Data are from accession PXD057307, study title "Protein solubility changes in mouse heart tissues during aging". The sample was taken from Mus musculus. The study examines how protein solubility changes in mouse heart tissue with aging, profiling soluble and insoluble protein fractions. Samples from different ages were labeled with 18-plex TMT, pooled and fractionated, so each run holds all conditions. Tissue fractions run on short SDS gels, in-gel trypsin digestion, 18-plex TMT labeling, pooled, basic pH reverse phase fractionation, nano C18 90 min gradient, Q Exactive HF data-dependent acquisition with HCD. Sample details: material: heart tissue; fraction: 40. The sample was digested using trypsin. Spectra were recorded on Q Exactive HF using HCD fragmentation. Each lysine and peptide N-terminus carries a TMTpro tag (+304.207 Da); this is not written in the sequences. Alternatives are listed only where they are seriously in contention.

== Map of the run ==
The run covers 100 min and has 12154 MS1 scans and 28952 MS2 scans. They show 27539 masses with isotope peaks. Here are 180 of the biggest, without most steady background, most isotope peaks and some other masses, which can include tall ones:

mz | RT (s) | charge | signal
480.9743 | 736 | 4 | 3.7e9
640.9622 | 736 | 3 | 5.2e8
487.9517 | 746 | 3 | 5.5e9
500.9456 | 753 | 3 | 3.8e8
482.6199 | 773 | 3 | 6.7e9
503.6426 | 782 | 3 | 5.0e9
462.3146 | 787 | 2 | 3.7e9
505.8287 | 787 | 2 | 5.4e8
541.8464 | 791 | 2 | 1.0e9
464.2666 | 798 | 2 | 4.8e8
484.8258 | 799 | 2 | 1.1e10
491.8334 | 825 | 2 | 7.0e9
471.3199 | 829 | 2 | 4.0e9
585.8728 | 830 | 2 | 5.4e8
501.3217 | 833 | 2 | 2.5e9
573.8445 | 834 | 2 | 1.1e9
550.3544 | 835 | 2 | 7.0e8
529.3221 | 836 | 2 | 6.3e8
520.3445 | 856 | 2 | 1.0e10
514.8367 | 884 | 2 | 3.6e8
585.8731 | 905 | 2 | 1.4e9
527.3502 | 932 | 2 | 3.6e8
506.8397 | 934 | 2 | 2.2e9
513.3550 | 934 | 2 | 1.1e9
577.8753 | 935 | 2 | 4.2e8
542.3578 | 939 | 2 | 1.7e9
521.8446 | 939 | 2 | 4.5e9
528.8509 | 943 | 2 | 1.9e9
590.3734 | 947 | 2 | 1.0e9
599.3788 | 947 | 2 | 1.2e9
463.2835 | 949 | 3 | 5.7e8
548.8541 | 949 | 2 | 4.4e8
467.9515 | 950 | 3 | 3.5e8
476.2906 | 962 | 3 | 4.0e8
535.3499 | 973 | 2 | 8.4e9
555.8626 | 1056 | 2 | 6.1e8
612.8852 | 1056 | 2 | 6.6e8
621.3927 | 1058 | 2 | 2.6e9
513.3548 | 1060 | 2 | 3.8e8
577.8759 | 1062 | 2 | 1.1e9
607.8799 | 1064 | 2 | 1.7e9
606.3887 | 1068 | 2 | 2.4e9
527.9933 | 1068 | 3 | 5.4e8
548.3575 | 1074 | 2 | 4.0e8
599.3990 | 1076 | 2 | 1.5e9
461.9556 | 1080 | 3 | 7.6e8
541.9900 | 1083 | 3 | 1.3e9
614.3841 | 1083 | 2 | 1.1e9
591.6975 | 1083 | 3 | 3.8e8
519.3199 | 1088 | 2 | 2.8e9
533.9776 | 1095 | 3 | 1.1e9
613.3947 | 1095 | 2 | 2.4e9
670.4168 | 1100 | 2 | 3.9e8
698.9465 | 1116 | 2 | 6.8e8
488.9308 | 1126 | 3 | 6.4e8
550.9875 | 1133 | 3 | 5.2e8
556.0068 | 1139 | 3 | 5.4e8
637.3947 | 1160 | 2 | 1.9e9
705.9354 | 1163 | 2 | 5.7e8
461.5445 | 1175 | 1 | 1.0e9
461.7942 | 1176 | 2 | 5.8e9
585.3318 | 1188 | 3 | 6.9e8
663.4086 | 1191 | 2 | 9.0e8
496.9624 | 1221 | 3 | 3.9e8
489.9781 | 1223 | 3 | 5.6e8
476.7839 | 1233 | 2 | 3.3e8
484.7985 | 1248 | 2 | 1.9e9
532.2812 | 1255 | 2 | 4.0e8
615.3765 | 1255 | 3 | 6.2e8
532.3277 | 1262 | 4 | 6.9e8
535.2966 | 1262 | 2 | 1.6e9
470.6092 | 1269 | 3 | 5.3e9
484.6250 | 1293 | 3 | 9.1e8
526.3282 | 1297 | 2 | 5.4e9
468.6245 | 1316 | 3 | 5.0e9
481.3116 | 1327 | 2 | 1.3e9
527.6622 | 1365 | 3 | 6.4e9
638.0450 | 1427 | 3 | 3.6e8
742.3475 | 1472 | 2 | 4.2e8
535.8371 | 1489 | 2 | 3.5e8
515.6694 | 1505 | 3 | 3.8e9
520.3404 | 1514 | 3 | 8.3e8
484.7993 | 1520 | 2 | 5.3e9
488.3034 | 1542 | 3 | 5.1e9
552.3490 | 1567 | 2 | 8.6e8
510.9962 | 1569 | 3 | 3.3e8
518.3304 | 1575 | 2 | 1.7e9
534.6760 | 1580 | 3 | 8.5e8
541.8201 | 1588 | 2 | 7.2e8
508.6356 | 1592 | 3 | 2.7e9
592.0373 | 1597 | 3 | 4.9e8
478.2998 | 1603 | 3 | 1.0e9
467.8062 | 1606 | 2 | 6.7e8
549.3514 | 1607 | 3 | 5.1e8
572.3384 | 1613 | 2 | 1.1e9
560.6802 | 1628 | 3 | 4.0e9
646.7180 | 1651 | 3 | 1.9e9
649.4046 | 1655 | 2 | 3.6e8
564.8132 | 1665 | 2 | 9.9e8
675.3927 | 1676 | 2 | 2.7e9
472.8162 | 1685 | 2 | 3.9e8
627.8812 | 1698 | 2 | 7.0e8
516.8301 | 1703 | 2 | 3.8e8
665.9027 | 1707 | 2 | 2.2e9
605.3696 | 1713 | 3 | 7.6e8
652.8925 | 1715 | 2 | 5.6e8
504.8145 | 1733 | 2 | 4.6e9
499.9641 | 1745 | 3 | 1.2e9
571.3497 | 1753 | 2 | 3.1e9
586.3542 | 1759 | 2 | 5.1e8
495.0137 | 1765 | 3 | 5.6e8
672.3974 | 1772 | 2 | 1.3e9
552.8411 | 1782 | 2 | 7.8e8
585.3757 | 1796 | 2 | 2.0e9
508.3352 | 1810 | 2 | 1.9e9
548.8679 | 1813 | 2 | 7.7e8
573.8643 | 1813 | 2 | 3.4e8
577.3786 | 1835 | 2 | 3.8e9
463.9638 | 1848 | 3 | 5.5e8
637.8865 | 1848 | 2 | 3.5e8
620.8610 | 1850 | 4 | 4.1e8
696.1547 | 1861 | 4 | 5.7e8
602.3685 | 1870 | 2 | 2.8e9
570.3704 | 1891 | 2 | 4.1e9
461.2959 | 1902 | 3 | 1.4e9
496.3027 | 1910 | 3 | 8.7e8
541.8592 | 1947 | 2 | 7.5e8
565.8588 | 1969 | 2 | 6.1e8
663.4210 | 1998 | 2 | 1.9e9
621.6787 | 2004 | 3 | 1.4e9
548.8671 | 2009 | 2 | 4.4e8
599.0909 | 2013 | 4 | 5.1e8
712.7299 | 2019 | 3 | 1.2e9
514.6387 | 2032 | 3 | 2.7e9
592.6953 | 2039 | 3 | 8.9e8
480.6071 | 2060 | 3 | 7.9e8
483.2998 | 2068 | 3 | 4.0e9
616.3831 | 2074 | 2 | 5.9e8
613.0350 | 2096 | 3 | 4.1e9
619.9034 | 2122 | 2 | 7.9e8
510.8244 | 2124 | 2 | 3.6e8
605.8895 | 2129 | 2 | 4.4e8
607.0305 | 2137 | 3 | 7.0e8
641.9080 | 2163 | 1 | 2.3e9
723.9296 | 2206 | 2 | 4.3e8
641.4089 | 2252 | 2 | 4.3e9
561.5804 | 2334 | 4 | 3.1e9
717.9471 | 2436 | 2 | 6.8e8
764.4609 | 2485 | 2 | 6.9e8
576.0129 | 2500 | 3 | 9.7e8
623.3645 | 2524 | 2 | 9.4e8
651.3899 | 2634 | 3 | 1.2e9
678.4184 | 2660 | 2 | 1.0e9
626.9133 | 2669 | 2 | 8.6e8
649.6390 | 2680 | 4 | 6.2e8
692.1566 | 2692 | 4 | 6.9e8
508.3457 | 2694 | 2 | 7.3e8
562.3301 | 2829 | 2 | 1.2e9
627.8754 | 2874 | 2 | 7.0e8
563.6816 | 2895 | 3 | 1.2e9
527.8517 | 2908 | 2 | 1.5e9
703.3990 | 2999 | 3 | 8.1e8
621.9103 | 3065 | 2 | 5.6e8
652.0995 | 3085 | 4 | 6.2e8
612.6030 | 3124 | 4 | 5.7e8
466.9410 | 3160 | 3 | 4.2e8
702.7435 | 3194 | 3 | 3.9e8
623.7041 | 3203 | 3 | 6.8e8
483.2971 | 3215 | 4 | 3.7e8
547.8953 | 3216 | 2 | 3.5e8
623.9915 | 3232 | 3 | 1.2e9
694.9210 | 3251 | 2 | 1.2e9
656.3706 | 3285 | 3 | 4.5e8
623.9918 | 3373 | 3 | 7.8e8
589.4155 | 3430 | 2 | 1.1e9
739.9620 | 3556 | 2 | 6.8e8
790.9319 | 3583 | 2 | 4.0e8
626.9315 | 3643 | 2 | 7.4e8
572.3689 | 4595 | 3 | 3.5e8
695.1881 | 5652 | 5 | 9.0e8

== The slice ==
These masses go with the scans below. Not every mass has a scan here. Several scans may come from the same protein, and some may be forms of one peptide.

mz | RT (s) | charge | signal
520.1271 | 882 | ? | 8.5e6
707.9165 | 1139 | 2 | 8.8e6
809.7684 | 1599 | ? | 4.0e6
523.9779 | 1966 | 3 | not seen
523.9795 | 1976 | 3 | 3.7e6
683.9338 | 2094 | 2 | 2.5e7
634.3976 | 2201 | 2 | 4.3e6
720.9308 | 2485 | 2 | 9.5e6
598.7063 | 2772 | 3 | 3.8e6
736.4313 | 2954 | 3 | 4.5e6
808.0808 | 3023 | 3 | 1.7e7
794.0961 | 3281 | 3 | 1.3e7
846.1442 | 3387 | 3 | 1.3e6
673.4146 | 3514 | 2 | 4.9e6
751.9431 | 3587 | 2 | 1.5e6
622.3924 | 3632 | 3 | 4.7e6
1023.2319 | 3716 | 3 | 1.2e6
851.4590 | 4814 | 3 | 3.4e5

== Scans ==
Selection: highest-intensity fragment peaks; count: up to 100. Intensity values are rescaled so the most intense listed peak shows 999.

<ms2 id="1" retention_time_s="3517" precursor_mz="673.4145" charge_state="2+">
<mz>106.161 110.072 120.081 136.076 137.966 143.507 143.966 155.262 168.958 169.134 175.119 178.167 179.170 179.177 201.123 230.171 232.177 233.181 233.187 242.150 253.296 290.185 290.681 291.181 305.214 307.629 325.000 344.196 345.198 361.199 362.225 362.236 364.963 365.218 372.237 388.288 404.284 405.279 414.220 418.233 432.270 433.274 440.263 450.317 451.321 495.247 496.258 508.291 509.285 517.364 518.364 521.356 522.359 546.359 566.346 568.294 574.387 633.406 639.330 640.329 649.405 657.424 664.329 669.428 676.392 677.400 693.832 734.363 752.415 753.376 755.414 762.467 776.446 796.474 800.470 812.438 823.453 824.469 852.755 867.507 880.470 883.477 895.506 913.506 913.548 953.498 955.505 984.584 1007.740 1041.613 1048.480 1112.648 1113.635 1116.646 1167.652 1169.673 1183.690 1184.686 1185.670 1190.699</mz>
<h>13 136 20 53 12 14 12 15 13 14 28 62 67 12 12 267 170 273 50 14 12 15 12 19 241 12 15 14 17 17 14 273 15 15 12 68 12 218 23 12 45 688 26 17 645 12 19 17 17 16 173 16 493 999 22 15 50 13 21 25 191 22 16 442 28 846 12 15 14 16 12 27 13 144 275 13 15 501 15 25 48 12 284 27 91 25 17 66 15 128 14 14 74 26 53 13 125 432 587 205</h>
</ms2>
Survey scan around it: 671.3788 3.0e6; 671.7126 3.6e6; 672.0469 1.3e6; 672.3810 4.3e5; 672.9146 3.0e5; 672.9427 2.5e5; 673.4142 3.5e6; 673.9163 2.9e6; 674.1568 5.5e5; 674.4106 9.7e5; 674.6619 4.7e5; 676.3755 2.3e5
Marked peaks:
451.321 → y1
522.359 → y2
669.428 → y3
800.470 → y4
913.548 → y5
984.584 → y6
362.236 → b1
433.274 → b2
546.359 → b3
677.400 → b4
824.469 → b5
895.506 → b6
405.279 → a2
518.364 → a3
649.405 → a4
796.474 → a5
867.507 → a6
120.081 → imm F
305.214 → intact tag
Rank 1: GALMFAK
Estimated probability: 0.99
From: Synaptopodin-2 (Synpo2, Q91YE8)

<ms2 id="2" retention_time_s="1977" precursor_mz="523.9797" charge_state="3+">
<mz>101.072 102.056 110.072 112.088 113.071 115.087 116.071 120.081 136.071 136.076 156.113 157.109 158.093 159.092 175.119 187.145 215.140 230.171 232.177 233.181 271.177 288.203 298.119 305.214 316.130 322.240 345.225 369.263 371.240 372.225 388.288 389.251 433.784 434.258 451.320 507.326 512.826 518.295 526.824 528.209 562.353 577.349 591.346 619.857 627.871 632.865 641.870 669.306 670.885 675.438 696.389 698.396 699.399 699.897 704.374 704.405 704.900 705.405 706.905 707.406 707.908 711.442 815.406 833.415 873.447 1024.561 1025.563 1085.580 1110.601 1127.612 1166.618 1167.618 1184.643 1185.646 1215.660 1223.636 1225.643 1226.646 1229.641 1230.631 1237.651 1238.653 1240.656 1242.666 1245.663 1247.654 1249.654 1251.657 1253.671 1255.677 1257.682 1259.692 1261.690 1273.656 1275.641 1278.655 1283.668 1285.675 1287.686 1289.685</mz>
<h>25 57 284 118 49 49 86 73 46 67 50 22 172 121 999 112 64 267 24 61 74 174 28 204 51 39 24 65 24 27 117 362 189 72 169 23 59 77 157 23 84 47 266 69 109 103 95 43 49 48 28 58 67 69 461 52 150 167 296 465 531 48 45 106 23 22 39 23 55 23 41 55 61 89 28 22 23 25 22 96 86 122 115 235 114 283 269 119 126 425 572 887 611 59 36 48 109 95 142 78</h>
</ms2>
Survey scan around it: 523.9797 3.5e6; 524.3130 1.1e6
Marked peaks:
175.119 → y1
288.203 → y2
389.251 → y3
518.295 → y4
704.374 → y5
833.415 → y6
369.263 → b1 2+
433.784 → b2 2+
526.824 → b3 2+
591.346 → b4 2+
641.870 → b5 2+
157.109 → y1-H2O
158.093 → y1-NH3
271.177 → y2-NH3
371.240 → y3-H2O
372.225 → y3-NH3
815.406 → y6-H2O
632.865 → b5-H2O 2+
102.056 → imm E
112.088 → imm R-NH3
159.092 → imm W
305.214 → intact tag
Rank 1: KEWETIR
Estimated probability: 0.99
From: L-aminoadipate-semialdehyde dehydrogenase-phosphopantetheinyl transferase (Aasdhppt, Q9CQF6)

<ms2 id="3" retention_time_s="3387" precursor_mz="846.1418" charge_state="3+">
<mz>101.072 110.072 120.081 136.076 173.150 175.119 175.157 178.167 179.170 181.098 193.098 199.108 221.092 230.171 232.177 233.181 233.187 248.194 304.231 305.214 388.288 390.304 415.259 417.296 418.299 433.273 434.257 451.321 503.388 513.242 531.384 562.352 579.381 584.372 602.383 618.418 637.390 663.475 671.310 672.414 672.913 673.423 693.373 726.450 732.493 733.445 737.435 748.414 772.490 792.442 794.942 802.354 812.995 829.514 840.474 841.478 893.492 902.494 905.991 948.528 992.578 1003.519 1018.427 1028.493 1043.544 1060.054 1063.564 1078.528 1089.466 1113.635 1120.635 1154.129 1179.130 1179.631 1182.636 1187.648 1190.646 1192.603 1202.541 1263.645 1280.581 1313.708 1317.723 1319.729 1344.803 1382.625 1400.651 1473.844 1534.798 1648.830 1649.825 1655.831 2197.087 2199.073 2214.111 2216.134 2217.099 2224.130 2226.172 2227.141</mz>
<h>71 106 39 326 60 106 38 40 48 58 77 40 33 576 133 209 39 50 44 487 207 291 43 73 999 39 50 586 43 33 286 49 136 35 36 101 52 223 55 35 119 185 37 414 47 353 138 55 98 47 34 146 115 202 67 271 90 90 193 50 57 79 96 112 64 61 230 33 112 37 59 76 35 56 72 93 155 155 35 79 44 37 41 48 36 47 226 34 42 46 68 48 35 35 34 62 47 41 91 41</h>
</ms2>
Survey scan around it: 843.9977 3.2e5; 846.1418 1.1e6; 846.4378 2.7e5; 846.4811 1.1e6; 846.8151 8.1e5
Marked peaks:
451.321 → y1
579.381 → y2
726.450 → y3
841.478 → y4
637.390 → y5 2+
1344.803 → y6
672.913 → y6 2+
1473.844 → y7
737.435 → y7 2+
794.942 → y8 2+
902.494 → y10 2+
1003.519 → y12 2+
1060.054 → y13 2+
418.299 → b1
531.384 → b2
618.418 → b3
733.445 → b4
948.528 → b6
1063.564 → b7
1192.603 → b8
1263.645 → b9
905.991 → b11 2+
1043.544 → b13 2+
562.352 → y2-NH3
893.492 → y10-H2O 2+
390.304 → a1
503.388 → a2
840.474 → parent-NH3 3+
748.414 → int. DEAK
101.072 → imm Q
120.081 → imm F
305.214 → intact tag
Rank 1: LLSDNTDEAKDFQK
Estimated probability: 0.99
From: Tetraspanin-8 (Tspan8, Q8R3G9)

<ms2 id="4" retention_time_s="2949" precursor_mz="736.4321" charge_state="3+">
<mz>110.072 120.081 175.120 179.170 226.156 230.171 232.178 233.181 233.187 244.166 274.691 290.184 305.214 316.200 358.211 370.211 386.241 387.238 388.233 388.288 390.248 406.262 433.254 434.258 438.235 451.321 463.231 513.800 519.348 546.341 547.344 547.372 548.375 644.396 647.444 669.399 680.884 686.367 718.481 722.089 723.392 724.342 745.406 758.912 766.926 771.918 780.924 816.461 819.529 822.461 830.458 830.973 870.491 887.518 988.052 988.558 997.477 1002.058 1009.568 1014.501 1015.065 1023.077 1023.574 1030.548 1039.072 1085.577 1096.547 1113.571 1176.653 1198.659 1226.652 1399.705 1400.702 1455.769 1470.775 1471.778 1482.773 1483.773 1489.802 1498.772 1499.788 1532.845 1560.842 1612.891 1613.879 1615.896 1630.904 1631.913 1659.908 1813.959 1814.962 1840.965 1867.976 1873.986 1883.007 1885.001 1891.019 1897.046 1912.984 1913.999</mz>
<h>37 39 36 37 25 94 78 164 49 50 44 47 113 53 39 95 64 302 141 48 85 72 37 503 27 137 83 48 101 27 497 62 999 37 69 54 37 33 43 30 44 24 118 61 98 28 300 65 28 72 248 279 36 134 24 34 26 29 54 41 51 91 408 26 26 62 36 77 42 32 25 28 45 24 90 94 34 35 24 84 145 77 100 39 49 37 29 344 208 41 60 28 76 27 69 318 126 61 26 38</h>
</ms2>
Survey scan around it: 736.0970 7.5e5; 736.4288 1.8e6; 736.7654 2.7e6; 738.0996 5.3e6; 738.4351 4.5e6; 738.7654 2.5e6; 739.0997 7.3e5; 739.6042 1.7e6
Marked peaks:
451.321 → y1
548.375 → y2
274.691 → y2 2+
647.444 → y3
718.481 → y4
819.529 → y5
669.399 → y9 2+
830.973 → y12 2+
887.518 → y13 2+
434.258 → b1
547.344 → b2
644.396 → b3
870.491 → b5
513.800 → b6 2+
1489.802 → b10
745.406 → b10 2+
1560.842 → b11
780.924 → b11 2+
1659.908 → b12
830.458 → b12 2+
822.461 → y12-NH3 2+
1009.568 → b6-NH3
686.367 → b9-NH3 2+
771.918 → b11-H2O 2+
406.262 → a1
519.348 → a2
1532.845 → a11
1631.913 → a12
120.081 → imm F
305.214 → intact tag
Rank 1: EIPPERFNTTAVPK
Estimated probability: 0.99
From: Myozenin-2 (Myoz2, Q9JJW5)

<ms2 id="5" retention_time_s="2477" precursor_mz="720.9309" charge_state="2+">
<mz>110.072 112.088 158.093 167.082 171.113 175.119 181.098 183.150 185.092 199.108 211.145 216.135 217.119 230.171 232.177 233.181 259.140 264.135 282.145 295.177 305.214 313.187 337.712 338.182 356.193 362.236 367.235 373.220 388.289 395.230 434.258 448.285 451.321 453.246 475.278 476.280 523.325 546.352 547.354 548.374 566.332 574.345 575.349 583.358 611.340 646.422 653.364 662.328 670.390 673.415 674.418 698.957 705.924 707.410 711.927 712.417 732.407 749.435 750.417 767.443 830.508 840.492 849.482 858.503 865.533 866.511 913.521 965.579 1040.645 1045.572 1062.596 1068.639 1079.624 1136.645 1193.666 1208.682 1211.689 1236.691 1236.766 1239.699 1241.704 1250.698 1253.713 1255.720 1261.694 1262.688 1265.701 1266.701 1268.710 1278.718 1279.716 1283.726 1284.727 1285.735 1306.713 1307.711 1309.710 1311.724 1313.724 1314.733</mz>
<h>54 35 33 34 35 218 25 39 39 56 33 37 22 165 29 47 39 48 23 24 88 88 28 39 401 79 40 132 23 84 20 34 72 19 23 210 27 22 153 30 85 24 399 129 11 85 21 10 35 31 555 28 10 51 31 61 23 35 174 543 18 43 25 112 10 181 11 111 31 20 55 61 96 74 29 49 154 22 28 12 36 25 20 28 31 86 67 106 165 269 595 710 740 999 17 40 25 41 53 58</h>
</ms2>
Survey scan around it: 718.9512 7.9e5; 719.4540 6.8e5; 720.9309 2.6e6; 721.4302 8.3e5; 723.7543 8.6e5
Marked peaks:
175.119 → y1
373.220 → y3
583.358 → y5
670.390 → y6
767.443 → y7
866.511 → y8
965.579 → y9
1079.624 → y10
362.236 → b1
476.280 → b2
575.349 → b3
674.418 → b4
858.503 → b6
1068.639 → b8
158.093 → y1-NH3
259.140 → y2-NH3
356.193 → y3-NH3
566.332 → y5-NH3
653.364 → y6-NH3
749.435 → y7-H2O
750.417 → y7-NH3
849.482 → y8-NH3
1062.596 → y10-NH3
840.492 → b6-H2O
448.285 → a2
547.354 → a3
646.422 → a4
830.508 → a6
1040.645 → a8
711.927 → parent-H2O 2+
712.417 → parent-NH3 2+
264.135 → int. PSP-H2O
282.145 → int. PSP
313.187 → int. NVV
395.230 → int. PSPL
112.088 → imm R-NH3
305.214 → intact tag
Rank 1: GNVVPSPLPTR
Estimated probability: 0.99
From: Calcium-regulated heat stable protein 1 (Carhsp1, Q9CR86)

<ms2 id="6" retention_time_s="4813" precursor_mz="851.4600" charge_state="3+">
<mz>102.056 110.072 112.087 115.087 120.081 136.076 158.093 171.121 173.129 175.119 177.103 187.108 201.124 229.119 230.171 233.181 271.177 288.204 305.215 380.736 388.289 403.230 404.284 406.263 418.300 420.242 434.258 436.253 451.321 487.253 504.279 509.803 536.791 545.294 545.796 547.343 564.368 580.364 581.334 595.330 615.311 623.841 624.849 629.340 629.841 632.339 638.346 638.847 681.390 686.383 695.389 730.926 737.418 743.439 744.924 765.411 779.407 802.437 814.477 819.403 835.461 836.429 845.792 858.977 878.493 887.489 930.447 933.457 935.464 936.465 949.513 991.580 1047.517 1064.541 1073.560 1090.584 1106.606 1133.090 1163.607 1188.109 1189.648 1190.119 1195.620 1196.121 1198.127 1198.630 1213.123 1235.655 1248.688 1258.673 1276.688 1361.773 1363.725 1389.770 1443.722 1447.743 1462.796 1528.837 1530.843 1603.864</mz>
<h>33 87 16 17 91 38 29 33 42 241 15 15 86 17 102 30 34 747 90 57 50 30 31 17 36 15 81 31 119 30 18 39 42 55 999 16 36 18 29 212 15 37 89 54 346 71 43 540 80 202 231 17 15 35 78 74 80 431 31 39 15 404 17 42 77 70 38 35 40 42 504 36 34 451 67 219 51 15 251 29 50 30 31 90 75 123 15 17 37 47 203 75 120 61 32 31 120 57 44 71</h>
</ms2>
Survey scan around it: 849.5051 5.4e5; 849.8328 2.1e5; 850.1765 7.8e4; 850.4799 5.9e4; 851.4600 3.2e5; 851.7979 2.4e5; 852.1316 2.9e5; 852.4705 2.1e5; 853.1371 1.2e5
Marked peaks:
175.119 → y1
288.204 → y2
403.230 → y3
504.279 → y4
632.339 → y5
779.407 → y6
836.429 → y7
949.513 → y8
1064.541 → y9
1163.607 → y10
1363.725 → y12
1462.796 → y13
418.300 → b1
380.736 → b4 2+
1090.584 → b8
545.796 → b8 2+
1189.648 → b9
595.330 → b9 2+
1276.688 → b10
638.847 → b10 2+
1389.770 → b11
695.389 → b11 2+
744.924 → b12 2+
1603.864 → b13
802.437 → b13 2+
858.977 → b14 2+
887.489 → b15 2+
1133.090 → b19 2+
158.093 → y1-NH3
271.177 → y2-NH3
487.253 → y4-NH3
615.311 → y5-NH3
819.403 → y7-NH3
1047.517 → y9-NH3
743.439 → b4-NH3
814.477 → b5-NH3
436.253 → b6-NH3 2+
1073.560 → b8-NH3
536.791 → b8-H2O 2+
1258.673 → b10-H2O
629.841 → b10-H2O 2+
686.383 → b11-H2O 2+
1248.688 → a10
1361.773 → a11
845.792 → parent-NH3 3+
173.129 → int. SL-CO
187.108 → int. VS
201.124 → int. SL
229.119 → int. DL
102.056 → imm E
112.087 → imm R-NH3
120.081 → imm F
305.215 → intact tag
Rank 1: LRGEAGSDVSLVDLGFQTDLR
Estimated probability: 0.99
From: Choline transporter-like protein 2 (Slc44a2, Q8BY89)

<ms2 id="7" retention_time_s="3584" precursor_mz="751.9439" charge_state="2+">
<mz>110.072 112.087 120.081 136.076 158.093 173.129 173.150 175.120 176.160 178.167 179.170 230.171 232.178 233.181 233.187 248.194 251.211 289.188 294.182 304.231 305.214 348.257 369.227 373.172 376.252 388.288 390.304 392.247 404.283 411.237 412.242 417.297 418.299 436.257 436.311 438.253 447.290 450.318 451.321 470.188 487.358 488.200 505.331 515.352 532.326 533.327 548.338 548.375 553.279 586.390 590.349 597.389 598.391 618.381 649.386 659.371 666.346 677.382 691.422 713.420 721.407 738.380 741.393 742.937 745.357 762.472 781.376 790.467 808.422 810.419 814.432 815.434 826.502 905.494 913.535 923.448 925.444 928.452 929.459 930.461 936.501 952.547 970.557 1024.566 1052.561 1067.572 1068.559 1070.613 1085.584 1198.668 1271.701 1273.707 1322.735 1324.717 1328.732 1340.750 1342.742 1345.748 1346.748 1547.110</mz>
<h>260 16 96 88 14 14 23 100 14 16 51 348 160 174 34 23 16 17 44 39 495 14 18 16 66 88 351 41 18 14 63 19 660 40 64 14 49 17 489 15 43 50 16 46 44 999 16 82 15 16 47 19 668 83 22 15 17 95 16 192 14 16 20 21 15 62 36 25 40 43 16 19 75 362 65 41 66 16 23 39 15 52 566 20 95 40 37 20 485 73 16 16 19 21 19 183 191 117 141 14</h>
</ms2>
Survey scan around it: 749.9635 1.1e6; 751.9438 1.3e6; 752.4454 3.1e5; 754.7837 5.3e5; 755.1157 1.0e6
Marked peaks:
451.321 → y1
598.391 → y2
713.420 → y3
826.502 → y4
913.535 → y5
970.557 → y6
1085.584 → y7
418.299 → b1
533.327 → b2
590.349 → b3
677.382 → b4
790.467 → b5
905.494 → b6
1052.561 → b7
952.547 → y6-H2O
1067.572 → y7-H2O
1068.559 → y7-NH3
659.371 → b4-H2O
390.304 → a1
505.331 → a2
649.386 → a4
762.472 → a5
1024.566 → a7
742.937 → parent-H2O 2+
373.172 → int. DGSL
120.081 → imm F
305.214 → intact tag
Rank 1: IDGSLDFK
Estimated probability: 0.99
From: Fibrinogen gamma chain (Fgg, Q8VCM7)

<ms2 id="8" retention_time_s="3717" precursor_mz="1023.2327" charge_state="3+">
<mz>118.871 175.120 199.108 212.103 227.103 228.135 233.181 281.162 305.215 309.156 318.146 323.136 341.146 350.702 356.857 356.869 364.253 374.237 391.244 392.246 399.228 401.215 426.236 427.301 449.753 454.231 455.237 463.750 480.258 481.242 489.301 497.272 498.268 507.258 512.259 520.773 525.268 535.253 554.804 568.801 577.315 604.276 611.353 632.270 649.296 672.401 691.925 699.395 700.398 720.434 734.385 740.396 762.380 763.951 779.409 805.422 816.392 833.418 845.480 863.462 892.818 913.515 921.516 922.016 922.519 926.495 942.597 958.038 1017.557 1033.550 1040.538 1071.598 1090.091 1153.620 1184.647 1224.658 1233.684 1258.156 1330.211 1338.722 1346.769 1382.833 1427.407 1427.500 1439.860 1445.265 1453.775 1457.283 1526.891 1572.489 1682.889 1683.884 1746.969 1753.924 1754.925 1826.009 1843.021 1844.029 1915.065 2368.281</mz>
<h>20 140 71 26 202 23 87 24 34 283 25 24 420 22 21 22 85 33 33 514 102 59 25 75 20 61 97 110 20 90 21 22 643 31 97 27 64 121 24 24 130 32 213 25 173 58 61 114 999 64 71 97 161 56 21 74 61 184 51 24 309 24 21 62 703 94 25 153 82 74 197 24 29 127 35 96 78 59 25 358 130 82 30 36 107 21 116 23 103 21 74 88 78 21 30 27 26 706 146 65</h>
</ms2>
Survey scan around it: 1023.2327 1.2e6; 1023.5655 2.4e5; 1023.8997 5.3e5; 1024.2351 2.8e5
Marked peaks:
175.120 → y1
401.215 → y3
498.268 → y4
611.353 → y5
740.396 → y6
1382.833 → y9
691.925 → y9 2+
1439.860 → y10
720.434 → y10 2+
1526.891 → y11
763.951 → y11 2+
845.480 → y12 2+
1746.969 → y13
1844.029 → y14
922.519 → y14 2+
1915.065 → y15
958.038 → y15 2+
1071.598 → y17 2+
2368.281 → y19
1184.647 → y19 2+
1338.722 → y22 2+
892.818 → y22 3+
392.246 → b1
489.301 → b2
700.398 → b4
926.495 → b6
1040.538 → b7
1153.620 → b8
1224.658 → b9
480.258 → y4-H2O
481.242 → y4-NH3
1826.009 → y14-H2O
913.515 → y14-H2O 2+
1330.211 → y22-NH3 2+
364.253 → a1
672.401 → a4
1017.557 → parent-NH3 3+
199.108 → int. PE-CO
212.103 → int. PN
227.103 → int. PE
228.135 → int. NI
309.156 → int. PPN
318.146 → int. PGY
323.136 → int. NPE-H2O
341.146 → int. NPE
454.231 → int. PENI
525.268 → int. PENIA
535.253 → int. PPNPE
649.296 → int. PPNPEN
305.215 → intact tag
Rank 1: SPPNPENIAPGYSGPLKEIPPER
Estimated probability: 0.99
From: Myozenin-2 (Myoz2, Q9JJW5)

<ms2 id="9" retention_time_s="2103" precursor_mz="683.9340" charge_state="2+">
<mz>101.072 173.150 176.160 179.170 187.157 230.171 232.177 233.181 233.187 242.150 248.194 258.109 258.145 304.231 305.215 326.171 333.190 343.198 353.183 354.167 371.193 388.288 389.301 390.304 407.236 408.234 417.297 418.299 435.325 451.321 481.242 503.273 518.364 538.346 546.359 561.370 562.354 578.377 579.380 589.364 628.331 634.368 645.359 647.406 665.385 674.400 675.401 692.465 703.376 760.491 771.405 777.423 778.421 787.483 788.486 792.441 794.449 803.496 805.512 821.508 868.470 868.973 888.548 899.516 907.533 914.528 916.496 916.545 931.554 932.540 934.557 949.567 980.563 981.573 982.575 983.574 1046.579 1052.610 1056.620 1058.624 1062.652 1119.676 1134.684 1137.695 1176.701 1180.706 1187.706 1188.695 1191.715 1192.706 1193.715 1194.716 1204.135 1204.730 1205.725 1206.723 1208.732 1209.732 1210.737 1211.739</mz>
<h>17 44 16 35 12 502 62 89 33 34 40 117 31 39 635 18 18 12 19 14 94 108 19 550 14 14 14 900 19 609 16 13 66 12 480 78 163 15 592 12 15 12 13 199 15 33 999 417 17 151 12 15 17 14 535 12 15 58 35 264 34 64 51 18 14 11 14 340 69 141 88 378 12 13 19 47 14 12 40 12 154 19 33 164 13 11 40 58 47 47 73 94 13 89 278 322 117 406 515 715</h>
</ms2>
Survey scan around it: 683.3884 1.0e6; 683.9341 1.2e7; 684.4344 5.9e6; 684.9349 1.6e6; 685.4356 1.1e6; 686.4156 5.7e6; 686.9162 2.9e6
Marked peaks: nothing assigned
Rank 1: not identified

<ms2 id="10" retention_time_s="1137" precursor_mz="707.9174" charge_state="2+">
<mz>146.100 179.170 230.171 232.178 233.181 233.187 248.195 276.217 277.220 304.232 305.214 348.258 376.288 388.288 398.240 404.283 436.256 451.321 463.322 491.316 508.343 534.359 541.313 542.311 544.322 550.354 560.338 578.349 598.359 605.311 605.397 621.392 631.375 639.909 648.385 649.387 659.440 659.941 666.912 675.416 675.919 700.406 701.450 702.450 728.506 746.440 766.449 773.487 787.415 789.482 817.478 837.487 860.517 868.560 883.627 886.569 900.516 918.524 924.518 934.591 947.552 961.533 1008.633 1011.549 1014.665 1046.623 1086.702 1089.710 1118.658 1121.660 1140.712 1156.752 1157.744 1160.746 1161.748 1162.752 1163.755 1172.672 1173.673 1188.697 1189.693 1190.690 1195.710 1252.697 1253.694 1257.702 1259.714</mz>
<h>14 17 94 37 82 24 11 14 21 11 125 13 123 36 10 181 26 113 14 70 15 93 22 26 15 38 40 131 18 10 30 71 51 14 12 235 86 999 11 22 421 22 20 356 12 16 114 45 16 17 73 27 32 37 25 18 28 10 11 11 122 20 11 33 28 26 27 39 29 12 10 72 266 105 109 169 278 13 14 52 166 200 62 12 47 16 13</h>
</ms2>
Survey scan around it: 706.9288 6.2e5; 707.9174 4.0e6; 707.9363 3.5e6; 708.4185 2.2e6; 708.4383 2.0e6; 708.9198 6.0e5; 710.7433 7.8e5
Marked peaks:
451.321 → y1
598.359 → y2
766.449 → y4
837.487 → y5
924.518 → y6
1011.549 → y7
404.283 → b1
491.316 → b2
578.349 → b3
649.387 → b4
746.440 → b5
817.478 → b6
534.359 → y2-CH4SO
605.397 → y3-CH4SO
702.450 → y4-CH4SO
773.487 → y5-CH4SO
860.517 → y6-CH4SO
947.552 → y7-CH4SO
560.338 → b3-H2O
631.375 → b4-H2O
900.516 → b7-CH4SO
376.288 → a1
463.322 → a2
550.354 → a3
621.392 → a4
789.482 → a6
675.919 → parent-CH4SO 2+
305.214 → intact tag
Rank 1: VSSAPAM[Oxidation]K
Estimated probability: 0.99
From: Synaptopodin-2 (Synpo2, Q91YE8)

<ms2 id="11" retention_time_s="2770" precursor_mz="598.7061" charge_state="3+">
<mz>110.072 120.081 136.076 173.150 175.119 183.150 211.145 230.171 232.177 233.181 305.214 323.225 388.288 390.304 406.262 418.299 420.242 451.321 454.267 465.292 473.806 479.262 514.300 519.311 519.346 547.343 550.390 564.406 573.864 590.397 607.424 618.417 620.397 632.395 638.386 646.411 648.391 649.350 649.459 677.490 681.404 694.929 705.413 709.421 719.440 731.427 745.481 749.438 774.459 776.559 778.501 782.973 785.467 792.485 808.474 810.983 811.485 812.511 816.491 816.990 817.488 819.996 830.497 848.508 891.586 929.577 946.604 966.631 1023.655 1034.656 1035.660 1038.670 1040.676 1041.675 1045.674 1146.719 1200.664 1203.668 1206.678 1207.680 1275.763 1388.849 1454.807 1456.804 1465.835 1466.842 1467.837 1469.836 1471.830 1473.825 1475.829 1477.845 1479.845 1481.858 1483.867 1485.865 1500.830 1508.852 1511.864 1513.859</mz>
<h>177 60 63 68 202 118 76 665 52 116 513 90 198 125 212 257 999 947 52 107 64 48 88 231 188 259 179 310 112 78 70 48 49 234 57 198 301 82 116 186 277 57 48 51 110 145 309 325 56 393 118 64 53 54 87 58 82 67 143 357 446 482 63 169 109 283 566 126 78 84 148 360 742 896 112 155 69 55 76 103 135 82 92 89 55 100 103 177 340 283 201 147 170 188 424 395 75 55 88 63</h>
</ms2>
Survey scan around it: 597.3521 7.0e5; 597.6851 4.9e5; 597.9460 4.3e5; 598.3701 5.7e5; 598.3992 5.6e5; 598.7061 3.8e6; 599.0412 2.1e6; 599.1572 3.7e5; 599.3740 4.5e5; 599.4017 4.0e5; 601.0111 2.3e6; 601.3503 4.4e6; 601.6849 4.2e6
Marked peaks:
451.321 → y1
607.424 → y2
946.604 → y5
473.806 → y5 2+
1045.674 → y6
1146.719 → y7
573.864 → y7 2+
1275.763 → y8
638.386 → y8 2+
1388.849 → y9
694.929 → y9 2+
406.262 → b1
519.346 → b2
648.391 → b3
749.438 → b4
848.508 → b5
590.397 → y2-NH3
719.440 → y3-NH3
929.577 → y5-NH3
465.292 → y5-NH3 2+
731.427 → b4-H2O
830.497 → b5-H2O
620.397 → a3
305.214 → intact tag
Rank 1: TLETVPLERK
Estimated probability: 0.99
From: Heterogeneous nuclear ribonucleoproteins A2/B1 (Hnrnpa2b1, O88569)

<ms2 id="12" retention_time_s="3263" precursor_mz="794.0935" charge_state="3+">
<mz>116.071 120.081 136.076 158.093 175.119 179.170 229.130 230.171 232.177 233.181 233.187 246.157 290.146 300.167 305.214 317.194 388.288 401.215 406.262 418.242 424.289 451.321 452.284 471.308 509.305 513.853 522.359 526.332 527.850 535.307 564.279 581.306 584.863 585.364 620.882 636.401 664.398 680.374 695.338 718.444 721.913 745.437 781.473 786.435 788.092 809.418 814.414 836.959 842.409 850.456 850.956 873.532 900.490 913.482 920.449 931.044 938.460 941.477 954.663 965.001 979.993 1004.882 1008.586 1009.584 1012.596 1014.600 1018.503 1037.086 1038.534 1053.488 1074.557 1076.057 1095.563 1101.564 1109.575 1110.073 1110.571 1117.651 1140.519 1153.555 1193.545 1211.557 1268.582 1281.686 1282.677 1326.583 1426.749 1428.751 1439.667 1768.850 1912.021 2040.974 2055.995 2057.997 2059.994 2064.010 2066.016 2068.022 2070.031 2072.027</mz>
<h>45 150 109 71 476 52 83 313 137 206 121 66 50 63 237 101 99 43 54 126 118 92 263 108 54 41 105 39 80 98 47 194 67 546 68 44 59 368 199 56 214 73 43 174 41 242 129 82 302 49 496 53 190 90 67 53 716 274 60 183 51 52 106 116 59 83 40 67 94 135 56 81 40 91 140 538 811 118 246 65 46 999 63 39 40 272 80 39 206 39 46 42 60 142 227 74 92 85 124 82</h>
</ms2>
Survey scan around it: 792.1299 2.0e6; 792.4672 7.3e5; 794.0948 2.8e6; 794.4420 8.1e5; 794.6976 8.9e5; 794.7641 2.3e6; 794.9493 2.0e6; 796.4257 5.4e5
Marked peaks:
175.119 → y1
246.157 → y2
317.194 → y3
418.242 → y4
581.306 → y5
680.374 → y6
809.418 → y7
938.460 → y8
1053.488 → y9
1140.519 → y10
1211.557 → y11
1326.583 → y12
1439.667 → y13
965.001 → y15 2+
452.284 → b1
509.305 → b2
471.308 → b3 2+
527.850 → b4 2+
585.364 → b5 2+
620.882 → b6 2+
664.398 → b7 2+
721.913 → b8 2+
786.435 → b9 2+
850.956 → b10 2+
900.490 → b11 2+
158.093 → y1-NH3
229.130 → y2-NH3
300.167 → y3-NH3
401.215 → y4-NH3
564.279 → y5-NH3
920.449 → y8-H2O
1193.545 → y11-H2O
424.289 → a1
788.092 → parent-H2O 3+
718.444 → int. GKLD
120.081 → imm F
136.076 → imm Y
305.214 → intact tag
Rank 1: FGKLDASDEEVYTAAR
Estimated probability: 0.99
From: Mitochondrial potassium channel ATP-binding subunit (Abcb8, Q9CXJ4)

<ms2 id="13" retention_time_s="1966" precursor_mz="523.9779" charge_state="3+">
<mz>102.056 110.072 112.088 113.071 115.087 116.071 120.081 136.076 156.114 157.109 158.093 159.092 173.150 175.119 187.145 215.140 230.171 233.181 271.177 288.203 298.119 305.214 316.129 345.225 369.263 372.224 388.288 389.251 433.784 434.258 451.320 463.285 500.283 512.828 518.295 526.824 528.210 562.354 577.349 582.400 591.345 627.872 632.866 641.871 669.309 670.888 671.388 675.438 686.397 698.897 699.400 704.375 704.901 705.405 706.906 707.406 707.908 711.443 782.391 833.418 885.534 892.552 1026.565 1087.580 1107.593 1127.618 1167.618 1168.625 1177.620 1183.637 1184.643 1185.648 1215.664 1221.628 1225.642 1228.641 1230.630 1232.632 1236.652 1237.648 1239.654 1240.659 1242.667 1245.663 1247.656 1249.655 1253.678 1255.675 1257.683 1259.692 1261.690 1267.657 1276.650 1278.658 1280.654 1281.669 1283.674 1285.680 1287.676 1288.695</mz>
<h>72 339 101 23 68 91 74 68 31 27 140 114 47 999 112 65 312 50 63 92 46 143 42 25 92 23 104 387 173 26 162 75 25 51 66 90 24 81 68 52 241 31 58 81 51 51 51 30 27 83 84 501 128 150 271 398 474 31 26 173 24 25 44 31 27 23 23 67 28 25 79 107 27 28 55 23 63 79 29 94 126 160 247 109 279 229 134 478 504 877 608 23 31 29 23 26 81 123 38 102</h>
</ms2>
The same precursor as scan 2 and at about the same time. The peaks in common include scan 2's b4 2+, b5 2+, y1, y2, y3, y4, y5 and y6.
Marked peaks:
175.119 → y1
288.203 → y2
389.251 → y3
518.295 → y4
704.375 → y5
833.418 → y6
369.263 → b1 2+
433.784 → b2 2+
526.824 → b3 2+
591.345 → b4 2+
641.871 → b5 2+
157.109 → y1-H2O
158.093 → y1-NH3
271.177 → y2-NH3
372.224 → y3-NH3
500.283 → y4-H2O
632.866 → b5-H2O 2+
102.056 → imm E
112.088 → imm R-NH3
159.092 → imm W
305.214 → intact tag
Rank 1: KEWETIR
Estimated probability: 0.90
From: L-aminoadipate-semialdehyde dehydrogenase-phosphopantetheinyl transferase (Aasdhppt, Q9CQF6)

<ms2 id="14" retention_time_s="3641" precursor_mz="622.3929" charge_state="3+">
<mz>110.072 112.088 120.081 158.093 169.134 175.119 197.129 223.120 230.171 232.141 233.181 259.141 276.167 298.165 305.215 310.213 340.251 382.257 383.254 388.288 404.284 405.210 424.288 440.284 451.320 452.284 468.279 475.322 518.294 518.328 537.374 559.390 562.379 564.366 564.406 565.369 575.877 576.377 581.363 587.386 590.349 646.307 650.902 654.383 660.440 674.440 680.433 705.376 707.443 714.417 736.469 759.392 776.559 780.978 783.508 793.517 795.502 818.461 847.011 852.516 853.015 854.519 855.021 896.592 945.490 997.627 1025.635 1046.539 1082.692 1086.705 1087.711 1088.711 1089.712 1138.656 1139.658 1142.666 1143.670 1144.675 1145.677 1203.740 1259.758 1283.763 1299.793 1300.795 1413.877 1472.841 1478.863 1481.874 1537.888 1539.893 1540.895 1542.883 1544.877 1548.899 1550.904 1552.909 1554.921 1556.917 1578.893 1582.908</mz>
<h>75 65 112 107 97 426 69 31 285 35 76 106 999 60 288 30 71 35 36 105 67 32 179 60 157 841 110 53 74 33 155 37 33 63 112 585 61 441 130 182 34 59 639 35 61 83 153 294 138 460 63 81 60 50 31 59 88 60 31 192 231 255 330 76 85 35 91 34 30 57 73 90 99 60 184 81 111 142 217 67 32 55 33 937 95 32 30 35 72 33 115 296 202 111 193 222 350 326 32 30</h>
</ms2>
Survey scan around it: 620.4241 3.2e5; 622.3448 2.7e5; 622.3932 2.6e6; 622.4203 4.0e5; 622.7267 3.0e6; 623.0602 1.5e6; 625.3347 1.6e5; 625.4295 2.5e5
Marked peaks:
175.119 → y1
276.167 → y2
405.210 → y3
518.294 → y4
714.417 → y6
1203.740 → y8
1300.795 → y9
650.902 → y9 2+
1413.877 → y10
707.443 → y10 2+
452.284 → b1
565.369 → b2
576.377 → b5 2+
674.440 → b7 2+
795.502 → b9 2+
158.093 → y1-NH3
259.141 → y2-NH3
1283.763 → y9-NH3
424.288 → a1
537.374 → a2
169.134 → int. PV-CO
197.129 → int. PV
310.213 → int. PVL
587.386 → int. PGK
783.508 → int. PGKPV
896.592 → int. PGKPVL
112.088 → imm R-NH3
120.081 → imm F
305.215 → intact tag
Rank 1: FIPGKPVLETR
Estimated probability: 0.99
From: NFU1 iron-sulfur cluster scaffold homolog, mitochondrial (Nfu1, Q9QZ23)

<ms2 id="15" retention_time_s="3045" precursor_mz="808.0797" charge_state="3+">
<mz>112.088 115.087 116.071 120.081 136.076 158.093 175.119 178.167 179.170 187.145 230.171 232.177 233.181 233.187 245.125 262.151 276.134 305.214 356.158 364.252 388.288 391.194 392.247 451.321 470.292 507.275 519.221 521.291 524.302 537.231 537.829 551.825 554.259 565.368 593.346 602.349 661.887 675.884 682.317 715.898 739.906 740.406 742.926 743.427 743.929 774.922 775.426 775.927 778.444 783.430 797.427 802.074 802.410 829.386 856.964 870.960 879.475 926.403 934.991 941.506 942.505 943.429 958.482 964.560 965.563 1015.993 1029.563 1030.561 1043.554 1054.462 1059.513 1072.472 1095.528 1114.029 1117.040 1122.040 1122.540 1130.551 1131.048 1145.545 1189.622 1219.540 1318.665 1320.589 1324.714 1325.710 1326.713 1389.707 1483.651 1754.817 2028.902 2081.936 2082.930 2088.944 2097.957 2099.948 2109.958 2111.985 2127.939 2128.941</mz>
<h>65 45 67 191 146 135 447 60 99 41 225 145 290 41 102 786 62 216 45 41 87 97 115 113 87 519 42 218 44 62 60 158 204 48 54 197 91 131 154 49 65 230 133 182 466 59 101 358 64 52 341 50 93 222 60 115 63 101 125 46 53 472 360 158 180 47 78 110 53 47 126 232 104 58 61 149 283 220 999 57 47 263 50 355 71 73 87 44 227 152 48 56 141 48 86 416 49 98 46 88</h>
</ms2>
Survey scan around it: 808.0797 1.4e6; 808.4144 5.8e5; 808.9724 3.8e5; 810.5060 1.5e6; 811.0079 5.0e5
Marked peaks:
175.119 → y1
262.151 → y2
391.194 → y3
554.259 → y4
682.317 → y5
829.386 → y6
943.429 → y7
1072.472 → y8
1219.540 → y9
1320.589 → y10
1483.651 → y11
958.482 → y12 2+
1015.993 → y13 2+
392.247 → b1
507.275 → b2
470.292 → b3 2+
551.825 → b4 2+
602.349 → b5 2+
675.884 → b6 2+
740.406 → b7 2+
797.427 → b8 2+
870.960 → b9 2+
934.991 → b10 2+
158.093 → y1-NH3
245.125 → y2-NH3
537.231 → y4-NH3
926.403 → y7-NH3
1054.462 → y8-H2O
593.346 → b5-H2O 2+
364.252 → a1
802.074 → parent-H2O 3+
802.410 → parent-NH3 3+
276.134 → int. FQ
519.221 → int. ENFQ
112.088 → imm R-NH3
120.081 → imm F
136.076 → imm Y
305.214 → intact tag
Rank 1: SDKYTFENFQYESR
Estimated probability: 0.99
From: Myozenin-2 (Myoz2, Q9JJW5)

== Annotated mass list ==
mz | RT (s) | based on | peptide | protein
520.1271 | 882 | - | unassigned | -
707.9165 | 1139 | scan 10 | VSSAPAM[Oxidation]K | Synpo2
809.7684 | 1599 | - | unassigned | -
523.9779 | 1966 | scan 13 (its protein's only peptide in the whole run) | KEWETIR | Aasdhppt (rests on one peptide)
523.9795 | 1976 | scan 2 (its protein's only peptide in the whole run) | KEWETIR | Aasdhppt (rests on one peptide)
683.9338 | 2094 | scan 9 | unassigned | -
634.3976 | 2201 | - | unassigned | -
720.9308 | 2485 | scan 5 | GNVVPSPLPTR | Carhsp1
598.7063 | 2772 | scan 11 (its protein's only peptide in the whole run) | TLETVPLERK | Hnrnpa2b1 (rests on one peptide)
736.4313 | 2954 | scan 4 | EIPPERFNTTAVPK | Myoz2
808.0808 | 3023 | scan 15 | SDKYTFENFQYESR | Myoz2
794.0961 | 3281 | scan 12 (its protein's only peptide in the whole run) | FGKLDASDEEVYTAAR | Abcb8 (rests on one peptide)
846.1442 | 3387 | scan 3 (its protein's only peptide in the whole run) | LLSDNTDEAKDFQK | Tspan8 (rests on one peptide)
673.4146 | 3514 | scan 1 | GALMFAK | Synpo2
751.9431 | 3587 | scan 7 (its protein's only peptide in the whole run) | IDGSLDFK | Fgg (rests on one peptide)
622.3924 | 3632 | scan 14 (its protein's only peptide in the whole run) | FIPGKPVLETR | Nfu1 (rests on one peptide)
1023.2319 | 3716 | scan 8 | SPPNPENIAPGYSGPLKEIPPER | Myoz2
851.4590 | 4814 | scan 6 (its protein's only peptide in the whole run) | LRGEAGSDVSLVDLGFQTDLR | Slc44a2 (rests on one peptide)

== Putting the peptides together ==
- Scans 1 and 10: 2 peptides of Synaptopodin-2 (Synpo2, Q91YE8). These scans cover residues 484-490 and 989-996 of its 1087 residues.
- Scans 4, 8 and 15: 3 peptides of Myozenin-2 (Myoz2, Q9JJW5). These scans cover residues 65-78 and 116-146 of its 264 residues.